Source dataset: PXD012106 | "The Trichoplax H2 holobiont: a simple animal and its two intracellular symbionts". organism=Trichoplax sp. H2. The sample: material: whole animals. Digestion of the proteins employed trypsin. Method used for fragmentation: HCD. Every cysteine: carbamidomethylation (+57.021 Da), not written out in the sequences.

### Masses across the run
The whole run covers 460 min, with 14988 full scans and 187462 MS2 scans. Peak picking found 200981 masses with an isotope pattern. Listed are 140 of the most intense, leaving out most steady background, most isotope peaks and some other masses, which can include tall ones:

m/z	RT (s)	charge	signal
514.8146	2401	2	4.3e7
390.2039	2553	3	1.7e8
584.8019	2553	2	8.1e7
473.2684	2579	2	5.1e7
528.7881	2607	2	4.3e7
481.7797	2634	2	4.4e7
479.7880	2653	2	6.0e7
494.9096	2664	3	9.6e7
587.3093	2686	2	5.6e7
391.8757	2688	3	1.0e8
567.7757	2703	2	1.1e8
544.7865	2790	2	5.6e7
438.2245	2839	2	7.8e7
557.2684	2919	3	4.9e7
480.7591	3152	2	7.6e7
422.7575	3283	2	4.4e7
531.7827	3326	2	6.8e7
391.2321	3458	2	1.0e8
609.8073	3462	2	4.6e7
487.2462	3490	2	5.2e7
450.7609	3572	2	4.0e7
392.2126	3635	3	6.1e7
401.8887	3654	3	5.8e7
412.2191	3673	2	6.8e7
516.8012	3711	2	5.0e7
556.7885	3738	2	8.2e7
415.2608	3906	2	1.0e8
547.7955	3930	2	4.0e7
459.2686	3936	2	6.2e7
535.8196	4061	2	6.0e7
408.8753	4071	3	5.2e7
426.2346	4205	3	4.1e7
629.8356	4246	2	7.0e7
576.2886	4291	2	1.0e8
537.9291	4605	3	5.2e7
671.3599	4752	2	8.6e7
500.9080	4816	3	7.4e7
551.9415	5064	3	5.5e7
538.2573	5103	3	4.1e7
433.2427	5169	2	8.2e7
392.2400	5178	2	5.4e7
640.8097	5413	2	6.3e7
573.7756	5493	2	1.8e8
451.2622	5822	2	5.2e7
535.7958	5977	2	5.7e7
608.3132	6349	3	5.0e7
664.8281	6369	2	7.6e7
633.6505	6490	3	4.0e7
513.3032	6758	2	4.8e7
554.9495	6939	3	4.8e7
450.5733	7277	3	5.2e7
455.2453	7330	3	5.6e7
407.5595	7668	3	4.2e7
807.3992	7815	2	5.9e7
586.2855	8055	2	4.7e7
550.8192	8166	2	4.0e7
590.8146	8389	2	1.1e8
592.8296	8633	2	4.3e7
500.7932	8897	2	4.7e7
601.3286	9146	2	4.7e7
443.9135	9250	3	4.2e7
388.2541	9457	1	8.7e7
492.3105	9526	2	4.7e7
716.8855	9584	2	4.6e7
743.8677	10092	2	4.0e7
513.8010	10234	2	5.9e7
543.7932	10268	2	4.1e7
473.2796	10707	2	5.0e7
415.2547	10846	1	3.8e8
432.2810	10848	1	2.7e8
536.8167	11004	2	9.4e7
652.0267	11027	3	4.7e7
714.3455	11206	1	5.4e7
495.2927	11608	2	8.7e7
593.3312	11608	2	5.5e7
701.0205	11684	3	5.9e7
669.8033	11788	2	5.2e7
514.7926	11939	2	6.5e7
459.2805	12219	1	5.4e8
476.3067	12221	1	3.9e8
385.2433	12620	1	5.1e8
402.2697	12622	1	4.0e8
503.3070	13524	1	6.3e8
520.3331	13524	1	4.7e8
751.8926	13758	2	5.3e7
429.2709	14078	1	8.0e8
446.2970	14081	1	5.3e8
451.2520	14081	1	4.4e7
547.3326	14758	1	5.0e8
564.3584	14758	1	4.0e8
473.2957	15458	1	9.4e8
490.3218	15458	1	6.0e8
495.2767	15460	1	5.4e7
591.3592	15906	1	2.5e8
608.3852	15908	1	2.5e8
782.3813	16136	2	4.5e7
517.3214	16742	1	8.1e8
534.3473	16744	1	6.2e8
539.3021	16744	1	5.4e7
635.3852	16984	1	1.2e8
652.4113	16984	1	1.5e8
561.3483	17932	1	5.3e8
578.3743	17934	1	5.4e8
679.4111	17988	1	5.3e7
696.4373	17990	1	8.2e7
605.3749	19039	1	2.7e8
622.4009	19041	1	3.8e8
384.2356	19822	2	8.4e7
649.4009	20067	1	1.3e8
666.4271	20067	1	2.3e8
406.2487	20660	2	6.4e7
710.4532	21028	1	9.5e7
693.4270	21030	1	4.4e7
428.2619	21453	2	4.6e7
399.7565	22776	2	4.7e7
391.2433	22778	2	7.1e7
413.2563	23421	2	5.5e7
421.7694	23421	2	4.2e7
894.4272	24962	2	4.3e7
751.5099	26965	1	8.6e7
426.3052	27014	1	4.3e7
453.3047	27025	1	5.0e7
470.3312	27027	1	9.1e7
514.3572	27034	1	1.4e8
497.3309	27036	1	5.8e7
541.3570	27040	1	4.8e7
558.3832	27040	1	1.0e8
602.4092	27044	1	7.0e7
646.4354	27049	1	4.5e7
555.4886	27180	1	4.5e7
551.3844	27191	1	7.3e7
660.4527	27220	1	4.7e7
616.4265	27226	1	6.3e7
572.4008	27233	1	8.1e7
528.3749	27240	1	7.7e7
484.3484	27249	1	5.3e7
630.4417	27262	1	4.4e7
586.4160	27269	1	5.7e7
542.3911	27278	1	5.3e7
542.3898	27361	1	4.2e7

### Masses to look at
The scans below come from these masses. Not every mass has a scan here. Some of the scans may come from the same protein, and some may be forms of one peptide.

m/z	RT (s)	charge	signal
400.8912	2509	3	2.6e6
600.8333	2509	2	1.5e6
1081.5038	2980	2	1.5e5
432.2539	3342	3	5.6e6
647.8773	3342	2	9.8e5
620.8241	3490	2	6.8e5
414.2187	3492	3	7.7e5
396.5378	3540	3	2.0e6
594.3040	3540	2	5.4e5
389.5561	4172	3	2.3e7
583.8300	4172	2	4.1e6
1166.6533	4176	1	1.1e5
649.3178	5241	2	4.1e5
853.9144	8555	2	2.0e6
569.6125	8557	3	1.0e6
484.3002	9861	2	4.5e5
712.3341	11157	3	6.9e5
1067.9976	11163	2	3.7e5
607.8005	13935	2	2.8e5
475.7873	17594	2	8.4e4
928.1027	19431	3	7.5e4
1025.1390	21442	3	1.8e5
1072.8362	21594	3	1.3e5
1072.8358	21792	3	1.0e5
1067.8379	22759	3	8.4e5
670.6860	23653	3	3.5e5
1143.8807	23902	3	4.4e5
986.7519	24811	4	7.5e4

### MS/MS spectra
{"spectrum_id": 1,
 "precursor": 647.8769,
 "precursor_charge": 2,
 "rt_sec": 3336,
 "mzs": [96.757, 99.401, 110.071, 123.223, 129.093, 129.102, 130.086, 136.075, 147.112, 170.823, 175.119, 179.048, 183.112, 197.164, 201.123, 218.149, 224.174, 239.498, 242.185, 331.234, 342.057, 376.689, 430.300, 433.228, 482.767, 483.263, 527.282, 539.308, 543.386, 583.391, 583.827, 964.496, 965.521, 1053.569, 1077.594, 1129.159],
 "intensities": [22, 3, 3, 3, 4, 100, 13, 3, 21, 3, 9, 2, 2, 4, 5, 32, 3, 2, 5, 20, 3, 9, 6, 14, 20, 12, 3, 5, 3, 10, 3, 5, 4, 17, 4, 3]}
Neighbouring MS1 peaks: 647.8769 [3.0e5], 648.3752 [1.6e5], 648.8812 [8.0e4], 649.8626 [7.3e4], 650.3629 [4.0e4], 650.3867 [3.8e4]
Peak assignments: 147.112 -> y(1) +K, 218.149 -> y(2) +A, 331.234 -> y(3) +I, 430.300 -> y(4) +V, 543.386 -> y(5) +I, 1053.569 -> y(10), 527.282 -> y(10)++, 583.827 -> y(11)++ +L, 242.185 -> b(2) +KL, 376.689 -> b(7)++, 433.228 -> b(8)++ +I, 482.767 -> b(9)++ +V, 1077.594 -> b(10) +I, 539.308 -> b(10)++, 129.102 -> y(1)-H2O, 130.086 -> y(1)-NH3, 201.123 -> y(2)-NH3, 224.174 -> b(2)-H2O, 483.263 -> b(5)-NH3, 110.071 -> imm(H)
Match: KLSGNDHIVIAK
Match confidence: 0.99
Source protein: Protein disulfide-isomerase (TRIADDRAFT_63251, B3RSE4, Trichoplax adhaerens)

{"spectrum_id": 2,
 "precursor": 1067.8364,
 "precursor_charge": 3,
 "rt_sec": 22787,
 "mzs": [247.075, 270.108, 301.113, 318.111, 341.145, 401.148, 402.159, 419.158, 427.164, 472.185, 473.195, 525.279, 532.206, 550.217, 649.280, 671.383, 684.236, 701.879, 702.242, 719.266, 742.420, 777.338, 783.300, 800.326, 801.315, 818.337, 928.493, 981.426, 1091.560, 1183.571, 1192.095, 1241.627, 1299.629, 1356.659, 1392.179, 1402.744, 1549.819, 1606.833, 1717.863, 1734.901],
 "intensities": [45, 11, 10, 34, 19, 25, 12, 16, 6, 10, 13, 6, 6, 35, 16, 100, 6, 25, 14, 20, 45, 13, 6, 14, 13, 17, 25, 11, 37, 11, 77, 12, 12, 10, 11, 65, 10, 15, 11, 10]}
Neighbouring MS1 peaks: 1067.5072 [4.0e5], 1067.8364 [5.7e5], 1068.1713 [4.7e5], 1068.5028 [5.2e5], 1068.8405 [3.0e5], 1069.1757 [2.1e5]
Peak assignments: 671.383 -> y(6), 742.420 -> y(7) +A, 928.493 -> y(8) +W, 1091.560 -> y(9) +Y, 1402.744 -> y(12) +PTI, 701.879 -> y(12)++, 1549.819 -> y(13) +F, 1606.833 -> y(14) +G, 1734.901 -> y(15) +Q, 1192.095 -> y(21)++, 1241.627 -> y(22)++ +V, 247.075 -> b(2) +MD, 318.111 -> b(3) +A, 419.158 -> b(4) +T, 719.266 -> b(7) +AND, 818.337 -> b(8) +V, 1717.863 -> y(15)-NH3, 1183.571 -> y(21)-NH3++, 401.148 -> b(4)-H2O, 472.185 -> b(5)-H2O, 702.242 -> b(7)-NH3, 800.326 -> b(8)-H2O, 801.315 -> b(8)-NH3, 301.113 -> int AND, 402.159 -> int TAND, 525.279 -> int PANNK, 550.217 -> int PSSYD, 649.280 -> int PSSYDV
Match: MDATANDVPSSYDVQGFPTIYWAPANNKK selected as M+1
Match confidence: 0.90
Source protein: Protein disulfide-isomerase (TRIADDRAFT_63251, B3RSE4, Trichoplax adhaerens)

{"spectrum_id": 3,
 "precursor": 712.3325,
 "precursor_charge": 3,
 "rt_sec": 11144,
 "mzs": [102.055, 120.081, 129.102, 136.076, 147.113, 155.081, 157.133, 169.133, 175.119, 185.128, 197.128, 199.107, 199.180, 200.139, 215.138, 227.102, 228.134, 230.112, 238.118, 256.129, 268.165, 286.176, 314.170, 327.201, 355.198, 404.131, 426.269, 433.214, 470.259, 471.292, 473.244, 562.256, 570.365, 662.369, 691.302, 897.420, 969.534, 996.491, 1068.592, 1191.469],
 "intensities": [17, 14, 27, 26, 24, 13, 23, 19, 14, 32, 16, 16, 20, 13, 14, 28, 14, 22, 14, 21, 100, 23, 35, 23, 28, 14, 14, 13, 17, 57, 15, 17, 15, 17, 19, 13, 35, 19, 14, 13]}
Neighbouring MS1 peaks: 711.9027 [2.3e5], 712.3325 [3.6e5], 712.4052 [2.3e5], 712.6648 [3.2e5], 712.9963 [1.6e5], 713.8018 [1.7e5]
Peak assignments: 175.119 -> y(1) +R, 433.214 -> y(4) +NSG, 562.256 -> y(5) +E, 691.302 -> y(6) +E, 286.176 -> b(3) +ATL, 155.081 -> b(2)-H2O, 268.165 -> b(3)-H2O, 102.055 -> imm(E), 136.076 -> imm(Y)
Match: ATLLPEYGVDQEQEENSGR
Match confidence: 0.90
Source protein: Protein HTATIP2 (TRIADDRAFT_55521, B3RV44, Trichoplax adhaerens)

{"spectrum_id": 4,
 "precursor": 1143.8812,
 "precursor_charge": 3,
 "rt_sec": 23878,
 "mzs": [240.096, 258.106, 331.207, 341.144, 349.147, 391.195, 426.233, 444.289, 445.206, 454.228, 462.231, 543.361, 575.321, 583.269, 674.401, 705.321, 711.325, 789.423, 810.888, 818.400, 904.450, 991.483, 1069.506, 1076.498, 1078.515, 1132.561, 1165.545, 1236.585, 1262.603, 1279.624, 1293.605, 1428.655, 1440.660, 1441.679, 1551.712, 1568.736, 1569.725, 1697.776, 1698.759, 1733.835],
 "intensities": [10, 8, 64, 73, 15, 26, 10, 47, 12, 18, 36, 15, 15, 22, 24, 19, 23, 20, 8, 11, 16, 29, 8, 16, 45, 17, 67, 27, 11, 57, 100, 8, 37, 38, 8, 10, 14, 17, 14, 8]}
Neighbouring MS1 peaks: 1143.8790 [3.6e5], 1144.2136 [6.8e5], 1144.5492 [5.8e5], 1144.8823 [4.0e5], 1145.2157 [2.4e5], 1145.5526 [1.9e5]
Peak assignments: 331.207 -> y(3) +GVR, 444.289 -> y(4) +I, 543.361 -> y(5) +V, 674.401 -> y(6) +M, 789.423 -> y(7) +D, 904.450 -> y(8) +D, 991.483 -> y(9) +S, 1078.515 -> y(10) +S, 1165.545 -> y(11) +S, 583.269 -> y(11)++, 1236.585 -> y(12) +A, 1293.605 -> y(13) +G, 1440.660 -> y(14) +F, 1568.736 -> y(15) +Q, 1697.776 -> y(16) +E, 391.195 -> b(3) +LNY, 462.231 -> b(4) +A, 575.321 -> b(5) +I, 1132.561 -> b(10), 1279.624 -> b(11) +F, 1551.712 -> y(15)-NH3, 445.206 -> b(4)-NH3, 1262.603 -> b(11)-NH3, 1569.725 -> b(29)-H2O++, 240.096 -> int EQ-H2O, 258.106 -> int EQ, 341.144 -> int PQD, 349.147 -> int NYA, 454.228 -> int PQDI, 711.325 -> int PQDIEQ
Match: LNYAIANKDEFPQDIEQFGASSSDDMVIGVR
Match confidence: 0.99
Source protein: Protein disulfide-isomerase (TRIADDRAFT_63251, B3RSE4, Trichoplax adhaerens)

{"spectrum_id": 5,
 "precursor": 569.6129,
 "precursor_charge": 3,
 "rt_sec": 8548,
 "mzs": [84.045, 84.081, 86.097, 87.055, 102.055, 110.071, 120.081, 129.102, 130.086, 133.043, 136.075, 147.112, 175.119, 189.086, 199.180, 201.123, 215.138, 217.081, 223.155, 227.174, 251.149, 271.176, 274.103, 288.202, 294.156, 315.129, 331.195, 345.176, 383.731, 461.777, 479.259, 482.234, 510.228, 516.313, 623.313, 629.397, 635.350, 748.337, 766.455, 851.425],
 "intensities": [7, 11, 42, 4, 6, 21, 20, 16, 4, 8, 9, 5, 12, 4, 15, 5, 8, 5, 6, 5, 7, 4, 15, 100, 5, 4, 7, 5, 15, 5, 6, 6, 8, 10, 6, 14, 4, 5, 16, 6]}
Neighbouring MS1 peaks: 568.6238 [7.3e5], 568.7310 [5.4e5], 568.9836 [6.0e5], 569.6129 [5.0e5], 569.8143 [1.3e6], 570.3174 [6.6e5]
Peak assignments: 147.112 -> y(1) +K, 331.195 -> y(3) +PS, 748.337 -> y(7), 510.228 -> y(10)++ +AAE, 227.174 -> b(2) +II, 129.102 -> y(1)-H2O, 130.086 -> y(1)-NH3, 199.180 -> a(2), 315.129 -> int AEN, 84.045 -> imm(E-H2O), 84.081 -> imm(K-NH3), 86.097 -> imm(L/I), 87.055 -> imm(N), 102.055 -> imm(E), 120.081 -> imm(F)
Match: IIAENFAAESTDNPSK
Match confidence: 0.90
Source protein: Protein HTATIP2 (TRIADDRAFT_55521, B3RV44, Trichoplax adhaerens)
Probably co-isolated: TDGVHIIDLR (2+), giving 175.119 -> y(1), 217.081 -> b(2), 274.103 -> b(3), 288.202 -> y(2), 516.313 -> y(4), 623.313 -> b(6), 629.397 -> y(5), 766.455 -> y(6), 851.425 -> b(8)

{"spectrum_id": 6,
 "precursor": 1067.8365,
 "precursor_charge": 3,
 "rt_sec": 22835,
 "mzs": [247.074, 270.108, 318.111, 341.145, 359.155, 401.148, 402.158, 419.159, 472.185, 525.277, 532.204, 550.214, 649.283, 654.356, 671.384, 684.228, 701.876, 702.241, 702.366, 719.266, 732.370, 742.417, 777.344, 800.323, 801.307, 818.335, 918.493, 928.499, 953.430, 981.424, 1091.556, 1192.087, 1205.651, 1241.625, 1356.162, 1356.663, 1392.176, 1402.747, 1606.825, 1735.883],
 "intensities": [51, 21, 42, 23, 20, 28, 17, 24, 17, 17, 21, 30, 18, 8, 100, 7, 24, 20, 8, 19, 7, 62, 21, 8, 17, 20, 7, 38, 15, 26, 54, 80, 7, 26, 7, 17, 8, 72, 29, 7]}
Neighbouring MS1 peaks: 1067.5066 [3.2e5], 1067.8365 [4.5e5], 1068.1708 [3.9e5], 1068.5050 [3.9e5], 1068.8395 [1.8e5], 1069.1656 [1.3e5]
Peak assignments: 671.384 -> y(6), 742.417 -> y(7) +A, 928.499 -> y(8) +W, 1091.556 -> y(9) +Y, 1402.747 -> y(12) +PTI, 701.876 -> y(12)++, 1606.825 -> y(14) +GF, 1192.087 -> y(21)++, 1241.625 -> y(22)++ +V, 1356.162 -> y(24)++ +ND, 247.074 -> b(2) +MD, 318.111 -> b(3) +A, 419.159 -> b(4) +T, 719.266 -> b(7) +AND, 818.335 -> b(8) +V, 654.356 -> y(6)-NH3, 401.148 -> b(4)-H2O, 472.185 -> b(5)-H2O, 702.241 -> b(7)-NH3, 800.323 -> b(8)-H2O, 801.307 -> b(8)-NH3, 359.155 -> int DATA, 402.158 -> int TAND, 525.277 -> int PANNK, 550.214 -> int PSSYD, 649.283 -> int PSSYDV, 732.370 -> int PTIYWA, 1356.663 -> y(24)++ isotope
Match: MDATANDVPSSYDVQGFPTIYWAPANNKK selected as M+1
Match confidence: 0.90
Source protein: Protein disulfide-isomerase (TRIADDRAFT_63251, B3RSE4, Trichoplax adhaerens)

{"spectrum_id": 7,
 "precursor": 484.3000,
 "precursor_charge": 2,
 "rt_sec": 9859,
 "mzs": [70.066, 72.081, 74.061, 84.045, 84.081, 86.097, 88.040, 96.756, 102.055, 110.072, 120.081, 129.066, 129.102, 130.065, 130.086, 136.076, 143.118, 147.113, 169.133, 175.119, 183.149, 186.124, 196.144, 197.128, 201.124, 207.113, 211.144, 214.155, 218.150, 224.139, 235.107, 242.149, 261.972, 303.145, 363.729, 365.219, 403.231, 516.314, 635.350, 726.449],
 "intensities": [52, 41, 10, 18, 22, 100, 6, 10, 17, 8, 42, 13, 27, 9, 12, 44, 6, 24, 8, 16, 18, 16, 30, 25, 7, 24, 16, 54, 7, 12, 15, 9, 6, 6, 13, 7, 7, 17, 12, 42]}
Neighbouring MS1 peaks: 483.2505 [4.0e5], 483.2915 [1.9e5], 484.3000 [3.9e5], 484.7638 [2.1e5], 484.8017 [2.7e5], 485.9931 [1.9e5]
Peak assignments: 175.119 -> y(1) +R, 403.231 -> y(3) +VE, 516.314 -> y(4) +I, 726.449 -> y(6) +PL, 363.729 -> y(6)++, 242.149 -> b(2) +QI, 224.139 -> b(2)-H2O, 214.155 -> a(2), 183.149 -> int IP-CO, 211.144 -> int IP, 70.066 -> imm(P), 72.081 -> imm(V), 84.045 -> imm(E-H2O), 86.097 -> imm(L/I), 102.055 -> imm(E)
Match: QIPLIVER
Match confidence: 0.98
Source protein: Rho-GAP domain-containing protein (TRIADDRAFT_38479, B3SBY9, Trichoplax adhaerens)

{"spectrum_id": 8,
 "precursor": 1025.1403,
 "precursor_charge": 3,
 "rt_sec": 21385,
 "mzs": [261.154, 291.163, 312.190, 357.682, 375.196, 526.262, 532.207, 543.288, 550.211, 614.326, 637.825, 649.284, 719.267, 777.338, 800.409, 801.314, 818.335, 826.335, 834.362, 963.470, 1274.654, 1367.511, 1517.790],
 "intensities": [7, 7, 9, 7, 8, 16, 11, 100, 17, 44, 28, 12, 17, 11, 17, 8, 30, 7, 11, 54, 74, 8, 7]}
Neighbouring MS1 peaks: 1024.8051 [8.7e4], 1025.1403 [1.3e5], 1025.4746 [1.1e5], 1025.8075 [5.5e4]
Peak assignments: 261.154 -> y(2) +NK, 375.196 -> y(3) +N, 543.288 -> y(5) +PA, 614.326 -> y(6) +A, 800.409 -> y(7) +W, 963.470 -> y(8) +Y, 1274.654 -> y(11) +PTI, 637.825 -> y(11)++, 719.267 -> b(7), 818.335 -> b(8) +V, 526.262 -> y(5)-NH3, 801.314 -> b(8)-NH3, 312.190 -> int PTI, 550.211 -> int PSSYD, 649.284 -> int PSSYDV
Match: MDATANDVPSSYDVQGFPTIYWAPANNK selected as M+1
Match confidence: 0.90
Source protein: Protein disulfide-isomerase (TRIADDRAFT_63251, B3RSE4, Trichoplax adhaerens)

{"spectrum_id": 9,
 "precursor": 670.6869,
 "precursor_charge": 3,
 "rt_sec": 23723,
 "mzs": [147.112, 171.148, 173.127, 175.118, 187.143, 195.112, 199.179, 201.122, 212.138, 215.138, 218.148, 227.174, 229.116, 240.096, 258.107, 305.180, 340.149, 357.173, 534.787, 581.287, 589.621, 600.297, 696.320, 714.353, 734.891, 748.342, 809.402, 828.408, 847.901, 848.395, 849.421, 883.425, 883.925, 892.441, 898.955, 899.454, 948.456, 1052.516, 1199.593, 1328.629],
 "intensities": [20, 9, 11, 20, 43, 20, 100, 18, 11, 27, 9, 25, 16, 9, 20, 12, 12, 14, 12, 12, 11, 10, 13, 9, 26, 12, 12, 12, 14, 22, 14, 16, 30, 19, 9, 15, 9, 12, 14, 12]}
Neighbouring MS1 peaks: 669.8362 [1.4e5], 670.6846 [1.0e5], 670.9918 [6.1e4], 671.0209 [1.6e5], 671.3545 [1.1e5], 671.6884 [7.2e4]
Peak assignments: 147.112 -> y(1) +K, 218.148 -> y(2) +A, 305.180 -> y(3) +S, 581.287 -> y(5) +FE, 696.320 -> y(6) +D, 809.402 -> y(7) +L, 1052.516 -> y(9) +DK, 1199.593 -> y(10) +F, 600.297 -> y(10)++, 1328.629 -> y(11) +E, 714.353 -> y(12)++ +V, 828.408 -> y(14)++ +EV, 892.441 -> y(15)++ +Q, 227.174 -> b(2) +LI, 201.122 -> y(2)-NH3, 340.149 -> y(6)-NH3++, 883.425 -> y(15)-H2O++, 883.925 -> y(15)-NH3++, 199.179 -> a(2), 229.116 -> int EV, 240.096 -> int QE-H2O, 258.107 -> int QE, 357.173 -> int QEV
Match: LIQEVVEFDKLDFESAK
Match confidence: 0.99
Source protein: Protein HTATIP2 (TRIADDRAFT_55521, B3RV44, Trichoplax adhaerens)

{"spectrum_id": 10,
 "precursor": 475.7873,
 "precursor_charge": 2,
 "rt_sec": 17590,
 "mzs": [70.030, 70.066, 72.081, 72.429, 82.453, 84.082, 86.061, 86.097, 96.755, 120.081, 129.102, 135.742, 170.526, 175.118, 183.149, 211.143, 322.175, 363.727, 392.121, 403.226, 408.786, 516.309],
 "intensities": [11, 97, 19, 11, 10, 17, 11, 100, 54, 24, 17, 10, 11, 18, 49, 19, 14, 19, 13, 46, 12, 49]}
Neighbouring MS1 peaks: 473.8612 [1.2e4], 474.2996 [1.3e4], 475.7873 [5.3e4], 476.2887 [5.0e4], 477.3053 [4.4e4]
Relative to scan 7, the neutral mass is about 17.03 Da lighter. The peaks in common include that scan's y(1), y(3), y(4) and y(6)++.
Peak assignments: 175.118 -> y(1) +R, 403.226 -> y(3) +VE, 516.309 -> y(4) +I, 363.727 -> y(6)++ +PL, 322.175 -> b(3) +(-17.03)-QIP, 183.149 -> int IP-CO, 211.143 -> int IP, 70.066 -> imm(P), 72.081 -> imm(V), 86.097 -> imm(L/I)
Match: (-17.03)-QIPLIVER
Match confidence: 0.99
Source protein: Rho-GAP domain-containing protein (TRIADDRAFT_38479, B3SBY9, Trichoplax adhaerens)

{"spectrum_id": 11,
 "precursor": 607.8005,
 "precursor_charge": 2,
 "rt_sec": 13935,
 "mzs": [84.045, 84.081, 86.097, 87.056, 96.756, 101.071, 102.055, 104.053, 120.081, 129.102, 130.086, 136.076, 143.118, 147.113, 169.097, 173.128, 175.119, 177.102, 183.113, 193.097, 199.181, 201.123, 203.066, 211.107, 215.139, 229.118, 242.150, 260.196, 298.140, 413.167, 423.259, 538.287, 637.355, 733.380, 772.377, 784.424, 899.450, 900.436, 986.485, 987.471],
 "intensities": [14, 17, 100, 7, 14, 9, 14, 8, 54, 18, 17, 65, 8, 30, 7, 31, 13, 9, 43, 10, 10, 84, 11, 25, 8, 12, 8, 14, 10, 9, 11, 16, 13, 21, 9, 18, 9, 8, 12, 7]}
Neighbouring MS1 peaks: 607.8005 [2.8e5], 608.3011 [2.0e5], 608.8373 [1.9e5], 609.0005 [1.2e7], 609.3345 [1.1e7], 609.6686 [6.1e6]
Peak assignments: 147.113 -> y(1) +K, 260.196 -> y(2) +I, 423.259 -> y(3) +Y, 538.287 -> y(4) +D, 637.355 -> y(5) +V, 784.424 -> y(6) +F, 899.450 -> y(7) +D, 986.485 -> y(8) +S, 229.118 -> b(2) +EV, 129.102 -> y(1)-H2O, 130.086 -> y(1)-NH3, 211.107 -> b(2)-H2O, 298.140 -> b(3)-H2O, 413.167 -> b(4)-H2O, 102.055 -> a(1), 201.123 -> a(2), 203.066 -> int SD, 84.045 -> imm(E-H2O), 84.081 -> imm(K-NH3), 86.097 -> imm(L/I), 120.081 -> imm(F), 136.076 -> imm(Y)
Match: EVSDFVDYIK
Match confidence: 0.99
Source protein: Protein disulfide-isomerase (TRIADDRAFT_63251, B3RSE4, Trichoplax adhaerens)

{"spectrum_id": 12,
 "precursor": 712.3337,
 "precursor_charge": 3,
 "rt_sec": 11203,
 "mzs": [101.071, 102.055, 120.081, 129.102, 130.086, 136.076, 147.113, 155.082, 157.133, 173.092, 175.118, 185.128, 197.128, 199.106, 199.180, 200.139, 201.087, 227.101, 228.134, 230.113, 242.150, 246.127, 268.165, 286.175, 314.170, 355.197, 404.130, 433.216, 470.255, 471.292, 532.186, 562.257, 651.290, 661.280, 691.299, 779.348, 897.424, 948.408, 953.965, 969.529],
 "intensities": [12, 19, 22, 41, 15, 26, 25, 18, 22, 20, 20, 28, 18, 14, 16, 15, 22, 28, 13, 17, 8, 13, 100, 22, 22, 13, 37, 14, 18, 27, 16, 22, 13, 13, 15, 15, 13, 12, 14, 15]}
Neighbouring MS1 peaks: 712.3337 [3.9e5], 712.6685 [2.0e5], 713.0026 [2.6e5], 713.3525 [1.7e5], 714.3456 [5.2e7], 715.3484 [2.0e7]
The same precursor as scan 3. The peaks in common include scan 3's b(3), y(1), y(4), y(5) and y(6).
Peak assignments: 175.118 -> y(1) +R, 433.216 -> y(4) +NSG, 562.257 -> y(5) +E, 691.299 -> y(6) +E, 948.408 -> y(8) +EQ, 173.092 -> b(2) +AT, 286.175 -> b(3) +L, 155.082 -> b(2)-H2O, 268.165 -> b(3)-H2O, 661.280 -> int PEYGVD, 101.071 -> imm(Q), 102.055 -> imm(E), 136.076 -> imm(Y)
Match: ATLLPEYGVDQEQEENSGR
Match confidence: 0.90
Source protein: Protein HTATIP2 (TRIADDRAFT_55521, B3RV44, Trichoplax adhaerens)

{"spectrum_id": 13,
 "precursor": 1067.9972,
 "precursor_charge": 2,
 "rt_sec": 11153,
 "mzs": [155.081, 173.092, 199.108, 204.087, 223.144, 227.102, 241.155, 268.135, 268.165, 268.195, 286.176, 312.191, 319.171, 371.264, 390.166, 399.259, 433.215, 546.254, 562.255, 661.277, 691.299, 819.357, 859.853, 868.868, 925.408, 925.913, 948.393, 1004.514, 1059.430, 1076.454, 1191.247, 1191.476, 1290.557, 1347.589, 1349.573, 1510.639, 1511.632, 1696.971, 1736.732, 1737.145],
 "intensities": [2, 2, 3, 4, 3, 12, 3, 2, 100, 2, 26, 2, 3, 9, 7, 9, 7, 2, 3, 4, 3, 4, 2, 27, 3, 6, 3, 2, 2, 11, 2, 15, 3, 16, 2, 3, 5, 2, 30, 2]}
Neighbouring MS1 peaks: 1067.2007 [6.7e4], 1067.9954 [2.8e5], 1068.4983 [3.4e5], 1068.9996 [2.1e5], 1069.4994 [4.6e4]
The same neutral mass as scan 12, at another charge. Recurring here: that scan's b(2), b(3), y(4), y(5), y(6) and y(8).
Peak assignments: 319.171 -> y(3) +SGR, 433.215 -> y(4) +N, 562.255 -> y(5) +E, 691.299 -> y(6) +E, 819.357 -> y(7) +Q, 948.393 -> y(8) +E, 1076.454 -> y(9) +Q, 1191.476 -> y(10) +D, 1290.557 -> y(11) +V, 1347.589 -> y(12) +G, 1510.639 -> y(13) +Y, 1736.732 -> y(15) +PE, 868.868 -> y(15)++, 925.408 -> y(16)++ +L, 173.092 -> b(2) +AT, 286.176 -> b(3) +L, 399.259 -> b(4) +L, 1059.430 -> y(9)-NH3, 859.853 -> y(15)-H2O++, 155.081 -> b(2)-H2O, 268.165 -> b(3)-H2O, 371.264 -> a(4), 199.108 -> int PE-CO, 227.102 -> int PE, 390.166 -> int PEY, 546.254 -> int PEYGV, 661.277 -> int PEYGVD
Match: ATLLPEYGVDQEQEENSGR
Match confidence: 0.99
Source protein: Protein HTATIP2 (TRIADDRAFT_55521, B3RV44, Trichoplax adhaerens)

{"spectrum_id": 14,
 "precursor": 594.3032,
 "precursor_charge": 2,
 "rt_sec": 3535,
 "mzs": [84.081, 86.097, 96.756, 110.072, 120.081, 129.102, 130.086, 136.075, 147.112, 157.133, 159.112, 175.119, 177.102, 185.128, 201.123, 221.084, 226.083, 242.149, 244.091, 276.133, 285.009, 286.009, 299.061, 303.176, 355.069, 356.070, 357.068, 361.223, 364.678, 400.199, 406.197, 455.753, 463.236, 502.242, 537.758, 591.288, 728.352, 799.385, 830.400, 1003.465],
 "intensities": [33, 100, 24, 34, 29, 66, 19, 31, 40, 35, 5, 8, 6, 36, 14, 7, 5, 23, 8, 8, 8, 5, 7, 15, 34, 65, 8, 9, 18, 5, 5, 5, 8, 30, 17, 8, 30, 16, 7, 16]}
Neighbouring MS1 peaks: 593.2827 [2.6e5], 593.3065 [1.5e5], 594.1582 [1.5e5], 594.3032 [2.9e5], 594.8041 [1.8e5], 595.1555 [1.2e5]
Peak assignments: 147.112 -> y(1) +K, 463.236 -> y(4) +CGV, 591.288 -> y(5) +Q, 728.352 -> y(6) +H, 364.678 -> y(6)++, 799.385 -> y(7) +A, 400.199 -> y(7)++, 1003.465 -> y(9) +GF, 502.242 -> y(9)++, 537.758 -> y(10)++ +A, 185.128 -> b(2) +LA, 242.149 -> b(3) +G, 129.102 -> y(1)-H2O, 130.086 -> y(1)-NH3, 157.133 -> a(2), 276.133 -> int AGF, 84.081 -> imm(K-NH3), 86.097 -> imm(L/I), 110.072 -> imm(H), 120.081 -> imm(F)
Match: LAGFAHQCGVK
Match confidence: 0.99
Source protein: Protein HTATIP2 (TRIADDRAFT_55521, B3RV44, Trichoplax adhaerens)

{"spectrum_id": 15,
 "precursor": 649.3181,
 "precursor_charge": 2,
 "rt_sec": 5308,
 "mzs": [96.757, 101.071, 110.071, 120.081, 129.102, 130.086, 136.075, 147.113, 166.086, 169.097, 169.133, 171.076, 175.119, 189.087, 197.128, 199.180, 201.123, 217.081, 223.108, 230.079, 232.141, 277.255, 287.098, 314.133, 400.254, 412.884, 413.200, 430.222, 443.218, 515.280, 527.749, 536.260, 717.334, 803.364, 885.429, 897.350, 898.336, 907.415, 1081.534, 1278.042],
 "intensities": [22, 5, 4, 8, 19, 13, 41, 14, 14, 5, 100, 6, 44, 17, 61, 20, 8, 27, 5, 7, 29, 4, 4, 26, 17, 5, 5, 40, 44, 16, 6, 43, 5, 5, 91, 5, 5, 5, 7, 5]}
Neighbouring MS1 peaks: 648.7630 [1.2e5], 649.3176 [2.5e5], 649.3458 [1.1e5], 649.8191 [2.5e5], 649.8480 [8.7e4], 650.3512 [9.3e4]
Peak assignments: 147.113 -> y(1) +K, 400.254 -> y(4) +GPV, 515.280 -> y(5) +D, 717.334 -> y(7) +SN(+0.98), 885.429 -> y(9) +PA, 443.218 -> y(9)++, 217.081 -> b(2) +SE, 314.133 -> b(3) +P, 413.200 -> b(4) +V, 129.102 -> y(1)-H2O, 130.086 -> y(1)-NH3, 189.087 -> a(2)
Match: SEPVPASN(+0.98)DGPVK
Match confidence: 0.98
Source protein: Protein disulfide-isomerase (TRIADDRAFT_63251, B3RSE4, Trichoplax adhaerens)

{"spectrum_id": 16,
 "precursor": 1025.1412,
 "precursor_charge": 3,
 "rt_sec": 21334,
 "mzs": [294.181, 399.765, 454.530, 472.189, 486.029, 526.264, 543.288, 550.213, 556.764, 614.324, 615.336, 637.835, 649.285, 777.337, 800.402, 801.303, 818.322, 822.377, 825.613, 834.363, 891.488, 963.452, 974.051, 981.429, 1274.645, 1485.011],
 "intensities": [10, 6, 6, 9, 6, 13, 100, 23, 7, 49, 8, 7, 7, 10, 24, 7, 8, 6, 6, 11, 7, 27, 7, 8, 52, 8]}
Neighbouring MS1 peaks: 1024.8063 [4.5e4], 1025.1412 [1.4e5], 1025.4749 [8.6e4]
Peak assignments: 543.288 -> y(5), 614.324 -> y(6) +A, 800.402 -> y(7) +W, 963.452 -> y(8) +Y, 1274.645 -> y(11) +PTI, 637.835 -> y(11)++, 818.322 -> b(8), 526.264 -> y(5)-NH3, 472.189 -> b(5)-H2O, 801.303 -> b(8)-NH3, 550.213 -> int PSSYD, 649.285 -> int PSSYDV
Match: MDATANDVPSSYDVQGFPTIYWAPANNK selected as M+1
Match confidence: 0.60
Alternative assignments: another sequence or form (prob. 0.40)
Source protein: Protein disulfide-isomerase (TRIADDRAFT_63251, B3RSE4, Trichoplax adhaerens), if the peptide is right

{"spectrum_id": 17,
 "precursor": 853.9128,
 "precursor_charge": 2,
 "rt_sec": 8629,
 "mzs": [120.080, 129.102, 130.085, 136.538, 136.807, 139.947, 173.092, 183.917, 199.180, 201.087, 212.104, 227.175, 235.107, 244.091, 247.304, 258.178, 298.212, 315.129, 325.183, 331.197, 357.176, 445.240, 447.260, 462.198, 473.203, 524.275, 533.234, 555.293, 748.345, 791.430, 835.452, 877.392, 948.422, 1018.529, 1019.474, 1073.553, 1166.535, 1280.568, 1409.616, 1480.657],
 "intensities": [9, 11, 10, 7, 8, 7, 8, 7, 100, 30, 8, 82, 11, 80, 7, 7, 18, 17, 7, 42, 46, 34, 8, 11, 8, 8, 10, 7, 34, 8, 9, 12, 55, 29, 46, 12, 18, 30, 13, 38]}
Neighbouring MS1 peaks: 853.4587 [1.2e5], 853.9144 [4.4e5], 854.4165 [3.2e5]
The same neutral mass as scan 5, at another charge. The peaks in common include scan 5's b(2), y(3) and y(7).
Peak assignments: 331.197 -> y(3) +PSK, 445.240 -> y(4) +N, 748.345 -> y(7) +STD, 877.392 -> y(8) +E, 948.422 -> y(9) +A, 1019.474 -> y(10) +A, 1166.535 -> y(11) +F, 1280.568 -> y(12) +N, 1409.616 -> y(13) +E, 1480.657 -> y(14) +A, 227.175 -> b(2) +II, 298.212 -> b(3) +A, 129.102 -> y(1)-H2O, 130.085 -> y(1)-NH3, 524.275 -> b(5)-NH3, 199.180 -> a(2), 173.092 -> int AE-CO, 201.087 -> int AE, 212.104 -> int NP, 244.091 -> int EN, 315.129 -> int AEN, 462.198 -> int AENF, 120.080 -> imm(F)
Match: IIAENFAAESTDNPSK
Match confidence: 0.99
Source protein: Protein HTATIP2 (TRIADDRAFT_55521, B3RV44, Trichoplax adhaerens)

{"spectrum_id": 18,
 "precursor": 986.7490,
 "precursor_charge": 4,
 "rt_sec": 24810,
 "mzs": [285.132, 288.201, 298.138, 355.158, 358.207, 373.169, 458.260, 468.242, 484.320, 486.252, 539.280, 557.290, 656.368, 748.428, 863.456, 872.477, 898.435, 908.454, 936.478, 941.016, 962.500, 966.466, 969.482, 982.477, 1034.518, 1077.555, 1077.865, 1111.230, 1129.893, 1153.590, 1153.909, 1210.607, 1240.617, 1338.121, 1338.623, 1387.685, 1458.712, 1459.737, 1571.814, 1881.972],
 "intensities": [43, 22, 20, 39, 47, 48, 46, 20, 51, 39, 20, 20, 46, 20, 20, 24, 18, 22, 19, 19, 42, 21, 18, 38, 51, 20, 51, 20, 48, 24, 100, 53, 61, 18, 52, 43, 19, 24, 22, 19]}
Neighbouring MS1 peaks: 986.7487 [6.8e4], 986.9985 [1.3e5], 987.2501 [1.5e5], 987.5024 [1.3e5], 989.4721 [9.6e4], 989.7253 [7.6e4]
Peak assignments: 358.207 -> y(3) +NPK, 748.428 -> y(6) +YVK, 863.456 -> y(7) +D, 1077.555 -> y(9) +DV, 539.280 -> y(9)++, 1240.617 -> y(10) +Y, 1387.685 -> y(11) +F, 1458.712 -> y(12) +A, 1571.814 -> y(13) +I, 941.016 -> y(16)++ +PLV, 1077.865 -> y(27)+++, 1129.893 -> y(29)+++ +GV, 1153.590 -> y(30)+++ +A, 373.169 -> b(4), 486.252 -> b(5) +L, 557.290 -> b(6) +A, 298.138 -> b(3)-H2O, 355.158 -> b(4)-H2O, 468.242 -> b(5)-H2O, 458.260 -> a(5), 982.477 -> parent-NH3++++
Match: N(+0.98)SLGLAGVMTDNNKDQFEKPLVIAFYDVDYVKNPK
Match confidence: 0.85
Alternative assignments: another sequence or form (prob. 0.15)
Source protein: Protein disulfide-isomerase (TRIADDRAFT_63251, B3RSE4, Trichoplax adhaerens)

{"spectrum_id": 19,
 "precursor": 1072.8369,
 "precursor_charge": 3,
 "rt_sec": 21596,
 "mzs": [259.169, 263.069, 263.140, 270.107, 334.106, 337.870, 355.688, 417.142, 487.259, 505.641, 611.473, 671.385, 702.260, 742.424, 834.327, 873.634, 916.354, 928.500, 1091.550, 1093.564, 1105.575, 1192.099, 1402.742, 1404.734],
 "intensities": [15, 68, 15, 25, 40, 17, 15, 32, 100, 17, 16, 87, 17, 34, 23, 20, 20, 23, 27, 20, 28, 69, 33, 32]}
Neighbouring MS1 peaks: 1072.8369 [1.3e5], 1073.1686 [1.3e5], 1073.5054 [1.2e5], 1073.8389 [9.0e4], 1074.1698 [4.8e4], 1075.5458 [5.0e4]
Peak assignments: 671.385 -> y(6), 742.424 -> y(7) +A, 928.500 -> y(8) +W, 1091.550 -> y(9) +Y, 1402.742 -> y(12) +PTI, 1192.099 -> y(21)++, 263.069 -> b(2) +M(+15.99)D, 334.106 -> b(3) +A, 834.327 -> b(8), 270.107 -> b(3)-CH4SO, 417.142 -> b(4)-H2O
Match: M(+15.99)DATANDVPSSYDVQGFPTIYWAPANNKK
Match confidence: 0.90
Source protein: Protein disulfide-isomerase (TRIADDRAFT_63251, B3RSE4, Trichoplax adhaerens)

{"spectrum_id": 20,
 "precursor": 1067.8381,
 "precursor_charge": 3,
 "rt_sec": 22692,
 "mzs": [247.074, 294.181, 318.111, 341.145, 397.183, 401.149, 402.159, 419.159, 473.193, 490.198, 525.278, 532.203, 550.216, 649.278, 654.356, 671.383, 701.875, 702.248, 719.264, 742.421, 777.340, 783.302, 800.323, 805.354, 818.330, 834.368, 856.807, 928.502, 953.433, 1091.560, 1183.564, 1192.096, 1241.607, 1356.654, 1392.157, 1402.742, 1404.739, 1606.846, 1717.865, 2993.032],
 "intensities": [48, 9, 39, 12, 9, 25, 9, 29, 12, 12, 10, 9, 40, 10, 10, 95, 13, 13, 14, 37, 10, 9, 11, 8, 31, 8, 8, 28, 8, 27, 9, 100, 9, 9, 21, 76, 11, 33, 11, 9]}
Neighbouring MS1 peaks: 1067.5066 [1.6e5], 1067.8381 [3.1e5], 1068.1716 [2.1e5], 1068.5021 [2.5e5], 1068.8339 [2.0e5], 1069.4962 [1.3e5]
Peak assignments: 671.383 -> y(6), 742.421 -> y(7) +A, 928.502 -> y(8) +W, 1091.560 -> y(9) +Y, 1402.742 -> y(12) +PTI, 701.875 -> y(12)++, 1606.846 -> y(14) +GF, 1192.096 -> y(21)++, 1241.607 -> y(22)++ +V, 247.074 -> b(2) +MD, 318.111 -> b(3) +A, 419.159 -> b(4) +T, 490.198 -> b(5) +A, 719.264 -> b(7) +ND, 818.330 -> b(8) +V, 654.356 -> y(6)-NH3, 1717.865 -> y(15)-NH3, 1183.564 -> y(21)-NH3++, 401.149 -> b(4)-H2O, 800.323 -> b(8)-H2O, 397.183 -> int PANN, 402.159 -> int TAND, 525.278 -> int PANNK, 550.216 -> int PSSYD, 649.278 -> int PSSYDV
Match: MDATANDVPSSYDVQGFPTIYWAPANNKK selected as M+1
Match confidence: 0.90
Source protein: Protein disulfide-isomerase (TRIADDRAFT_63251, B3RSE4, Trichoplax adhaerens)

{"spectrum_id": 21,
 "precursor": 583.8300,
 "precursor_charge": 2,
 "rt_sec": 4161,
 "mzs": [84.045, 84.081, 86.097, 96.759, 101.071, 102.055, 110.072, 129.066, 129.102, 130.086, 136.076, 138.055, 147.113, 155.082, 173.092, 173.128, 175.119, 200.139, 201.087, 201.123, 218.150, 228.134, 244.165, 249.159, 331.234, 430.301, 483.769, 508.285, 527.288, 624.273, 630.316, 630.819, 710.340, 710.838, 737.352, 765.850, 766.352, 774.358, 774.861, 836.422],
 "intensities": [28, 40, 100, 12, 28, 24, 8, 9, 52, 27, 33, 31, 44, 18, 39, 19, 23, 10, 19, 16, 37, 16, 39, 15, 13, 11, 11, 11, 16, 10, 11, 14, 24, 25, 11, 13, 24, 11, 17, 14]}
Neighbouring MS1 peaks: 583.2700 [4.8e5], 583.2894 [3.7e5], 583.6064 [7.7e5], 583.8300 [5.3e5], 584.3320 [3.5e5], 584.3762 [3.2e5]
Against scan 1, the neutral mass is about 128.09 Da lighter. Shared peaks include that scan's y(1), y(2), y(3), y(4) and y(10)++.
Peak assignments: 147.113 -> y(1) +K, 218.150 -> y(2) +A, 331.234 -> y(3) +I, 430.301 -> y(4) +V, 483.769 -> y(9)++, 527.288 -> y(10)++ +S, 201.123 -> b(2) +LS, 624.273 -> b(6), 737.352 -> b(7) +I, 836.422 -> b(8) +V, 129.102 -> y(1)-H2O, 130.086 -> y(1)-NH3, 200.139 -> y(2)-H2O, 173.128 -> a(2), 84.081 -> imm(K-NH3), 86.097 -> imm(L/I), 110.072 -> imm(H)
Match: LSGNDHIVIAK
Match confidence: 0.99
Source protein: Protein disulfide-isomerase (TRIADDRAFT_63251, B3RSE4, Trichoplax adhaerens)

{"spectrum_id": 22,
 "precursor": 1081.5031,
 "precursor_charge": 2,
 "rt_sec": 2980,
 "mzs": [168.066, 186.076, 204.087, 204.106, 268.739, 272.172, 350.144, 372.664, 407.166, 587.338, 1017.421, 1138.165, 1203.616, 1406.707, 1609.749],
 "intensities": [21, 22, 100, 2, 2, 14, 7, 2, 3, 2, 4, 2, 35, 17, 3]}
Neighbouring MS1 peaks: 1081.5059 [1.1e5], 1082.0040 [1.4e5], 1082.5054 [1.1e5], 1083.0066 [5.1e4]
Peak assignments: no ion series assigned
Match: no confident match

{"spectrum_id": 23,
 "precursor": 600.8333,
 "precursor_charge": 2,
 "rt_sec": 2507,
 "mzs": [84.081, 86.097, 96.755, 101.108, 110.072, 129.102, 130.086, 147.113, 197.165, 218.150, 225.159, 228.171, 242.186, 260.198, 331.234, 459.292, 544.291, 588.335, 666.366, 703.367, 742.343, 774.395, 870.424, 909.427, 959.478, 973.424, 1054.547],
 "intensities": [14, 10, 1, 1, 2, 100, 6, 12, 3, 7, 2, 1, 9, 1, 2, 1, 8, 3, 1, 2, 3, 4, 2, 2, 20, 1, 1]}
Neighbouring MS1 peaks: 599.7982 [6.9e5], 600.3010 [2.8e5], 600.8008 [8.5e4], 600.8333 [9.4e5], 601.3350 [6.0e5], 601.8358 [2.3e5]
Peak assignments: 147.113 -> y(1) +K, 218.150 -> y(2) +A, 331.234 -> y(3) +I, 459.292 -> y(4) +Q, 588.335 -> y(5) +E, 703.367 -> y(6) +D, 774.395 -> y(7) +A, 959.478 -> y(9) +GQ, 544.291 -> y(10)++ +K, 242.186 -> b(2) +LK, 870.424 -> b(8), 1054.547 -> b(10) +IA, 129.102 -> y(1)-H2O, 130.086 -> y(1)-NH3, 225.159 -> b(2)-NH3, 84.081 -> imm(K-NH3), 86.097 -> imm(L/I), 101.108 -> imm(K)
Match: LKGQADEQIAK
Match confidence: 0.99
Source protein: Protein HTATIP2 (TRIADDRAFT_55521, B3RV44, Trichoplax adhaerens)

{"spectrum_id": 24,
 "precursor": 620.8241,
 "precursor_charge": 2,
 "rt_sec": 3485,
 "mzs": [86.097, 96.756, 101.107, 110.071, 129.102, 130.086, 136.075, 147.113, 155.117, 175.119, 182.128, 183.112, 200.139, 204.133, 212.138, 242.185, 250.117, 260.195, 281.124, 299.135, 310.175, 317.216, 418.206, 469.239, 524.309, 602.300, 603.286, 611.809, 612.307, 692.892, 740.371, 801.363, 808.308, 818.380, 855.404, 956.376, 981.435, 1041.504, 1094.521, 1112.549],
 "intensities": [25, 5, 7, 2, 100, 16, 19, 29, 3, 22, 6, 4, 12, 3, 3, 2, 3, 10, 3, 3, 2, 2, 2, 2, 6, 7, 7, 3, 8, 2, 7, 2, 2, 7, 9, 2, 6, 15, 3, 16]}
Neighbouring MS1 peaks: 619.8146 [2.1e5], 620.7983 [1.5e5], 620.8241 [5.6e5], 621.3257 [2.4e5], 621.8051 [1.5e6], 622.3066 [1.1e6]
Peak assignments: 147.113 -> y(1) +K, 260.195 -> y(2) +L, 524.309 -> y(4) +TY, 740.371 -> y(6) +SE, 855.404 -> y(7) +D, 1041.504 -> y(9) +SV, 1112.549 -> y(10) +A, 200.139 -> b(2) +KA, 818.380 -> b(8), 981.435 -> b(9) +Y, 1094.521 -> b(10) +L, 129.102 -> y(1)-H2O, 130.086 -> y(1)-NH3, 242.185 -> y(2)-H2O, 182.128 -> b(2)-H2O, 183.112 -> b(2)-NH3, 801.363 -> b(8)-NH3, 101.107 -> a(1), 611.809 -> parent-H2O++, 612.307 -> parent-NH3++, 86.097 -> imm(L/I), 136.075 -> imm(Y)
Match: KASVDSETYLK
Match confidence: 0.99
Source protein: Protein HTATIP2 (TRIADDRAFT_55521, B3RV44, Trichoplax adhaerens)

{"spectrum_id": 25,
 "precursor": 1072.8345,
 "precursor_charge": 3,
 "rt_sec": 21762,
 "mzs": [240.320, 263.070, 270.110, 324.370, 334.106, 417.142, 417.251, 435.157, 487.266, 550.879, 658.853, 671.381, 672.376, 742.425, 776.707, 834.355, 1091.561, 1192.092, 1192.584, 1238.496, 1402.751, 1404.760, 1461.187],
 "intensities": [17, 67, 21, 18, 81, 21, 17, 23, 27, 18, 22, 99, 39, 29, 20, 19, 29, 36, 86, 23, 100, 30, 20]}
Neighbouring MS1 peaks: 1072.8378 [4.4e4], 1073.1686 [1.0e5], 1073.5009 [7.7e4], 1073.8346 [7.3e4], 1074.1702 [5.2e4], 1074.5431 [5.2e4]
The same precursor as scan 19, but 3 min later. Shared peaks include that scan's b(2), b(3), y(6), y(7), y(9), y(12) and y(21)++.
Peak assignments: 671.381 -> y(6), 742.425 -> y(7) +A, 1091.561 -> y(9) +YW, 1402.751 -> y(12) +PTI, 1192.092 -> y(21)++, 263.070 -> b(2) +M(+15.99)D, 334.106 -> b(3) +A, 435.157 -> b(4) +T, 270.110 -> b(3)-CH4SO, 417.142 -> b(4)-H2O, 1192.584 -> y(21)++ isotope
Match: M(+15.99)DATANDVPSSYDVQGFPTIYWAPANNKK
Match confidence: 0.90
Source protein: Protein disulfide-isomerase (TRIADDRAFT_63251, B3RSE4, Trichoplax adhaerens)

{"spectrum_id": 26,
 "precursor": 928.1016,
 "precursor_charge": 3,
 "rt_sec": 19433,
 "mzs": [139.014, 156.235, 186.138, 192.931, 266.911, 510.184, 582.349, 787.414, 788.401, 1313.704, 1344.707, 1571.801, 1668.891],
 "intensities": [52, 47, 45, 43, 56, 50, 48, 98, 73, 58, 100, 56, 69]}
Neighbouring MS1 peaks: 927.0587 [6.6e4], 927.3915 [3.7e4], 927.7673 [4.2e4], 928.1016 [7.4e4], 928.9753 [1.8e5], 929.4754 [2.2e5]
Peak assignments: 1571.801 -> y(12)
Match: SASQSKNYCNAAEEFWKLYQTTR
Match confidence: 0.30
Alternative assignments: another sequence or form (prob. 0.70)
Source protein: Uncharacterized protein (TRIADDRAFT_52332, B3RI00, Trichoplax adhaerens), if the peptide is right

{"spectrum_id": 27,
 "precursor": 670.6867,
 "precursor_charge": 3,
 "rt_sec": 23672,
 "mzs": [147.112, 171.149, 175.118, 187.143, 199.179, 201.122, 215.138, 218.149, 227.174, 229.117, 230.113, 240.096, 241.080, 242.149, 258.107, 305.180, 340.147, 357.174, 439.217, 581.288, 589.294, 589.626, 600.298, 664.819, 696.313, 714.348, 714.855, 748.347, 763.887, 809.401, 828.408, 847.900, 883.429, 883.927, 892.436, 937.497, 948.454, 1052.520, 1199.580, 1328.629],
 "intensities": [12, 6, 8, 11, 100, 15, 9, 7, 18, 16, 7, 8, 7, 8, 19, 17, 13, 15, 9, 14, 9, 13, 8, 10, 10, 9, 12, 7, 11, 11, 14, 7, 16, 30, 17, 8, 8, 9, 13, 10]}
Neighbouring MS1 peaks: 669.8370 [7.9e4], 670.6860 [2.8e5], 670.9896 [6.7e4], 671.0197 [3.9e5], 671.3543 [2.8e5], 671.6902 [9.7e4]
Same precursor as scan 9. Recurring here: scan 9's y(7), y(9), y(10), y(10)++, y(11), y(12)++, y(14)++ and y(15)++.
Peak assignments: 147.112 -> y(1) +K, 218.149 -> y(2) +A, 305.180 -> y(3) +S, 581.288 -> y(5) +FE, 696.313 -> y(6) +D, 809.401 -> y(7) +L, 937.497 -> y(8) +K, 1052.520 -> y(9) +D, 1199.580 -> y(10) +F, 600.298 -> y(10)++, 1328.629 -> y(11) +E, 664.819 -> y(11)++, 714.348 -> y(12)++ +V, 763.887 -> y(13)++ +V, 828.408 -> y(14)++ +E, 892.436 -> y(15)++ +Q, 227.174 -> b(2) +LI, 201.122 -> y(2)-NH3, 340.147 -> y(6)-NH3++, 883.429 -> y(15)-H2O++, 883.927 -> y(15)-NH3++, 199.179 -> a(2), 229.117 -> int EV, 230.113 -> int QE-CO, 240.096 -> int QE-H2O, 242.149 -> int IQ, 258.107 -> int QE, 357.174 -> int QEV, 714.855 -> y(12)++ isotope
Match: LIQEVVEFDKLDFESAK
Match confidence: 0.99
Source protein: Protein HTATIP2 (TRIADDRAFT_55521, B3RV44, Trichoplax adhaerens)

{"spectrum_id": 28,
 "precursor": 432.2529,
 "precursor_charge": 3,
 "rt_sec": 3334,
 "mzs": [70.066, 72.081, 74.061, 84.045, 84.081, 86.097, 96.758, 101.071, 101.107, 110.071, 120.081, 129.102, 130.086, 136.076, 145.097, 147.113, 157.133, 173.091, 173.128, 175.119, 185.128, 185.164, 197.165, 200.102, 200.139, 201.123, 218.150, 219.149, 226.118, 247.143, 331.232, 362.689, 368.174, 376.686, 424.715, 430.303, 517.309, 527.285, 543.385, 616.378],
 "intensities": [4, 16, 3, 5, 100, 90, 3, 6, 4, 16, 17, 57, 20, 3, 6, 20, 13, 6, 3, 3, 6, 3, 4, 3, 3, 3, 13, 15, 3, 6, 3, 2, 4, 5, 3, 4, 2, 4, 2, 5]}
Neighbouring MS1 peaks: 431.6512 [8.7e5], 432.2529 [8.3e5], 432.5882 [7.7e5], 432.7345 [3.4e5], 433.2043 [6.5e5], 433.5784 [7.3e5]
The same neutral mass as scan 1, at another charge and at about the same time. Shared peaks include scan 1's b(7)++, y(1), y(2), y(3), y(4), y(5) and y(10)++.
Peak assignments: 147.113 -> y(1) +K, 74.061 -> y(1)++, 218.150 -> y(2) +A, 331.232 -> y(3) +I, 430.303 -> y(4) +V, 543.385 -> y(5) +I, 527.285 -> y(10)++, 376.686 -> b(7)++, 129.102 -> y(1)-H2O, 130.086 -> y(1)-NH3, 200.139 -> y(2)-H2O, 201.123 -> y(2)-NH3, 368.174 -> b(7)-NH3++, 424.715 -> b(8)-NH3++, 101.107 -> a(1), 157.133 -> int IA-CO, 185.128 -> int IA, 72.081 -> imm(V), 84.081 -> imm(K-NH3), 86.097 -> imm(L/I), 110.071 -> imm(H)
Match: KLSGNDHIVIAK
Match confidence: 0.99
Source protein: Protein disulfide-isomerase (TRIADDRAFT_63251, B3RSE4, Trichoplax adhaerens)

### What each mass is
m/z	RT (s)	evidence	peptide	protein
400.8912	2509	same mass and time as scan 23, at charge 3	LKGQADEQIAK	Protein HTATIP2 (B3RV44)
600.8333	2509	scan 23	LKGQADEQIAK	Protein HTATIP2 (B3RV44)
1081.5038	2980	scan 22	not assigned	-
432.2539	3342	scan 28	KLSGNDHIVIAK	Protein disulfide-isomerase (B3RSE4)
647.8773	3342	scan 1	KLSGNDHIVIAK	Protein disulfide-isomerase (B3RSE4)
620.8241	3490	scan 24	KASVDSETYLK	Protein HTATIP2 (B3RV44)
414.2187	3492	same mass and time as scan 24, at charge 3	KASVDSETYLK	Protein HTATIP2 (B3RV44)
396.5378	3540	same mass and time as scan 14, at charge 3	LAGFAHQCGVK	Protein HTATIP2 (B3RV44)
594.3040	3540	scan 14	LAGFAHQCGVK	Protein HTATIP2 (B3RV44)
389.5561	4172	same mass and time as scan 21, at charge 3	LSGNDHIVIAK	Protein disulfide-isomerase (B3RSE4)
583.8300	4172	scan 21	LSGNDHIVIAK	Protein disulfide-isomerase (B3RSE4)
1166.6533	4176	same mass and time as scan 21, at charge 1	LSGNDHIVIAK	Protein disulfide-isomerase (B3RSE4)
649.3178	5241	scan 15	SEPVPASN(+0.98)DGPVK	Protein disulfide-isomerase (B3RSE4)
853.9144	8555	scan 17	IIAENFAAESTDNPSK	Protein HTATIP2 (B3RV44)
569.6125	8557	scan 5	IIAENFAAESTDNPSK	Protein HTATIP2 (B3RV44)
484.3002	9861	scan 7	QIPLIVER	Rho-GAP domain-containing protein (B3SBY9)
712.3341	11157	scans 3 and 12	ATLLPEYGVDQEQEENSGR	Protein HTATIP2 (B3RV44)
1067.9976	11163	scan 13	ATLLPEYGVDQEQEENSGR	Protein HTATIP2 (B3RV44)
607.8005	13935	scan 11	EVSDFVDYIK	Protein disulfide-isomerase (B3RSE4)
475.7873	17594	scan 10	(-17.03)-QIPLIVER	Rho-GAP domain-containing protein (B3SBY9)
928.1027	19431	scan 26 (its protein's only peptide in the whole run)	SASQSKNYCNAAEEFWKLYQTTR (only a guess)	Uncharacterized protein (B3RI00), if the peptide is right (rests on one peptide)
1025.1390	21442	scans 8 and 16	MDATANDVPSSYDVQGFPTIYWAPANNK selected as M+1	Protein disulfide-isomerase (B3RSE4)
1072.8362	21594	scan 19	M(+15.99)DATANDVPSSYDVQGFPTIYWAPANNKK	Protein disulfide-isomerase (B3RSE4)
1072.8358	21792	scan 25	M(+15.99)DATANDVPSSYDVQGFPTIYWAPANNKK	Protein disulfide-isomerase (B3RSE4)
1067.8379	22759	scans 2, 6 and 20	MDATANDVPSSYDVQGFPTIYWAPANNKK selected as M+1	Protein disulfide-isomerase (B3RSE4)
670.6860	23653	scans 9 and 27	LIQEVVEFDKLDFESAK	Protein HTATIP2 (B3RV44)
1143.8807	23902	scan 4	LNYAIANKDEFPQDIEQFGASSSDDMVIGVR	Protein disulfide-isomerase (B3RSE4)
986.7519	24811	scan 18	N(+0.98)SLGLAGVMTDNNKDQFEKPLVIAFYDVDYVKNPK	Protein disulfide-isomerase (B3RSE4)

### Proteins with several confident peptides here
- Scans 1, 2, 4, 6, 8, 11, 15, 18, 19, 20, 21, 25 and 28: 8 peptides of Protein disulfide-isomerase (TRIADDRAFT_63251, B3RSE4, Trichoplax adhaerens). These scans cover residues 210-244, 267-297, 333-345, 388-428 and 438-447 of its 465 residues. Scan 16 may belong here too.
- Scans 3, 5, 9, 12, 13, 14, 17, 23, 24 and 27: 6 peptides of Protein HTATIP2 (TRIADDRAFT_55521, B3RV44, Trichoplax adhaerens). These scans cover residues 42-77, 94-104, 113-123, 144-154 and 199-214 of its 233 residues.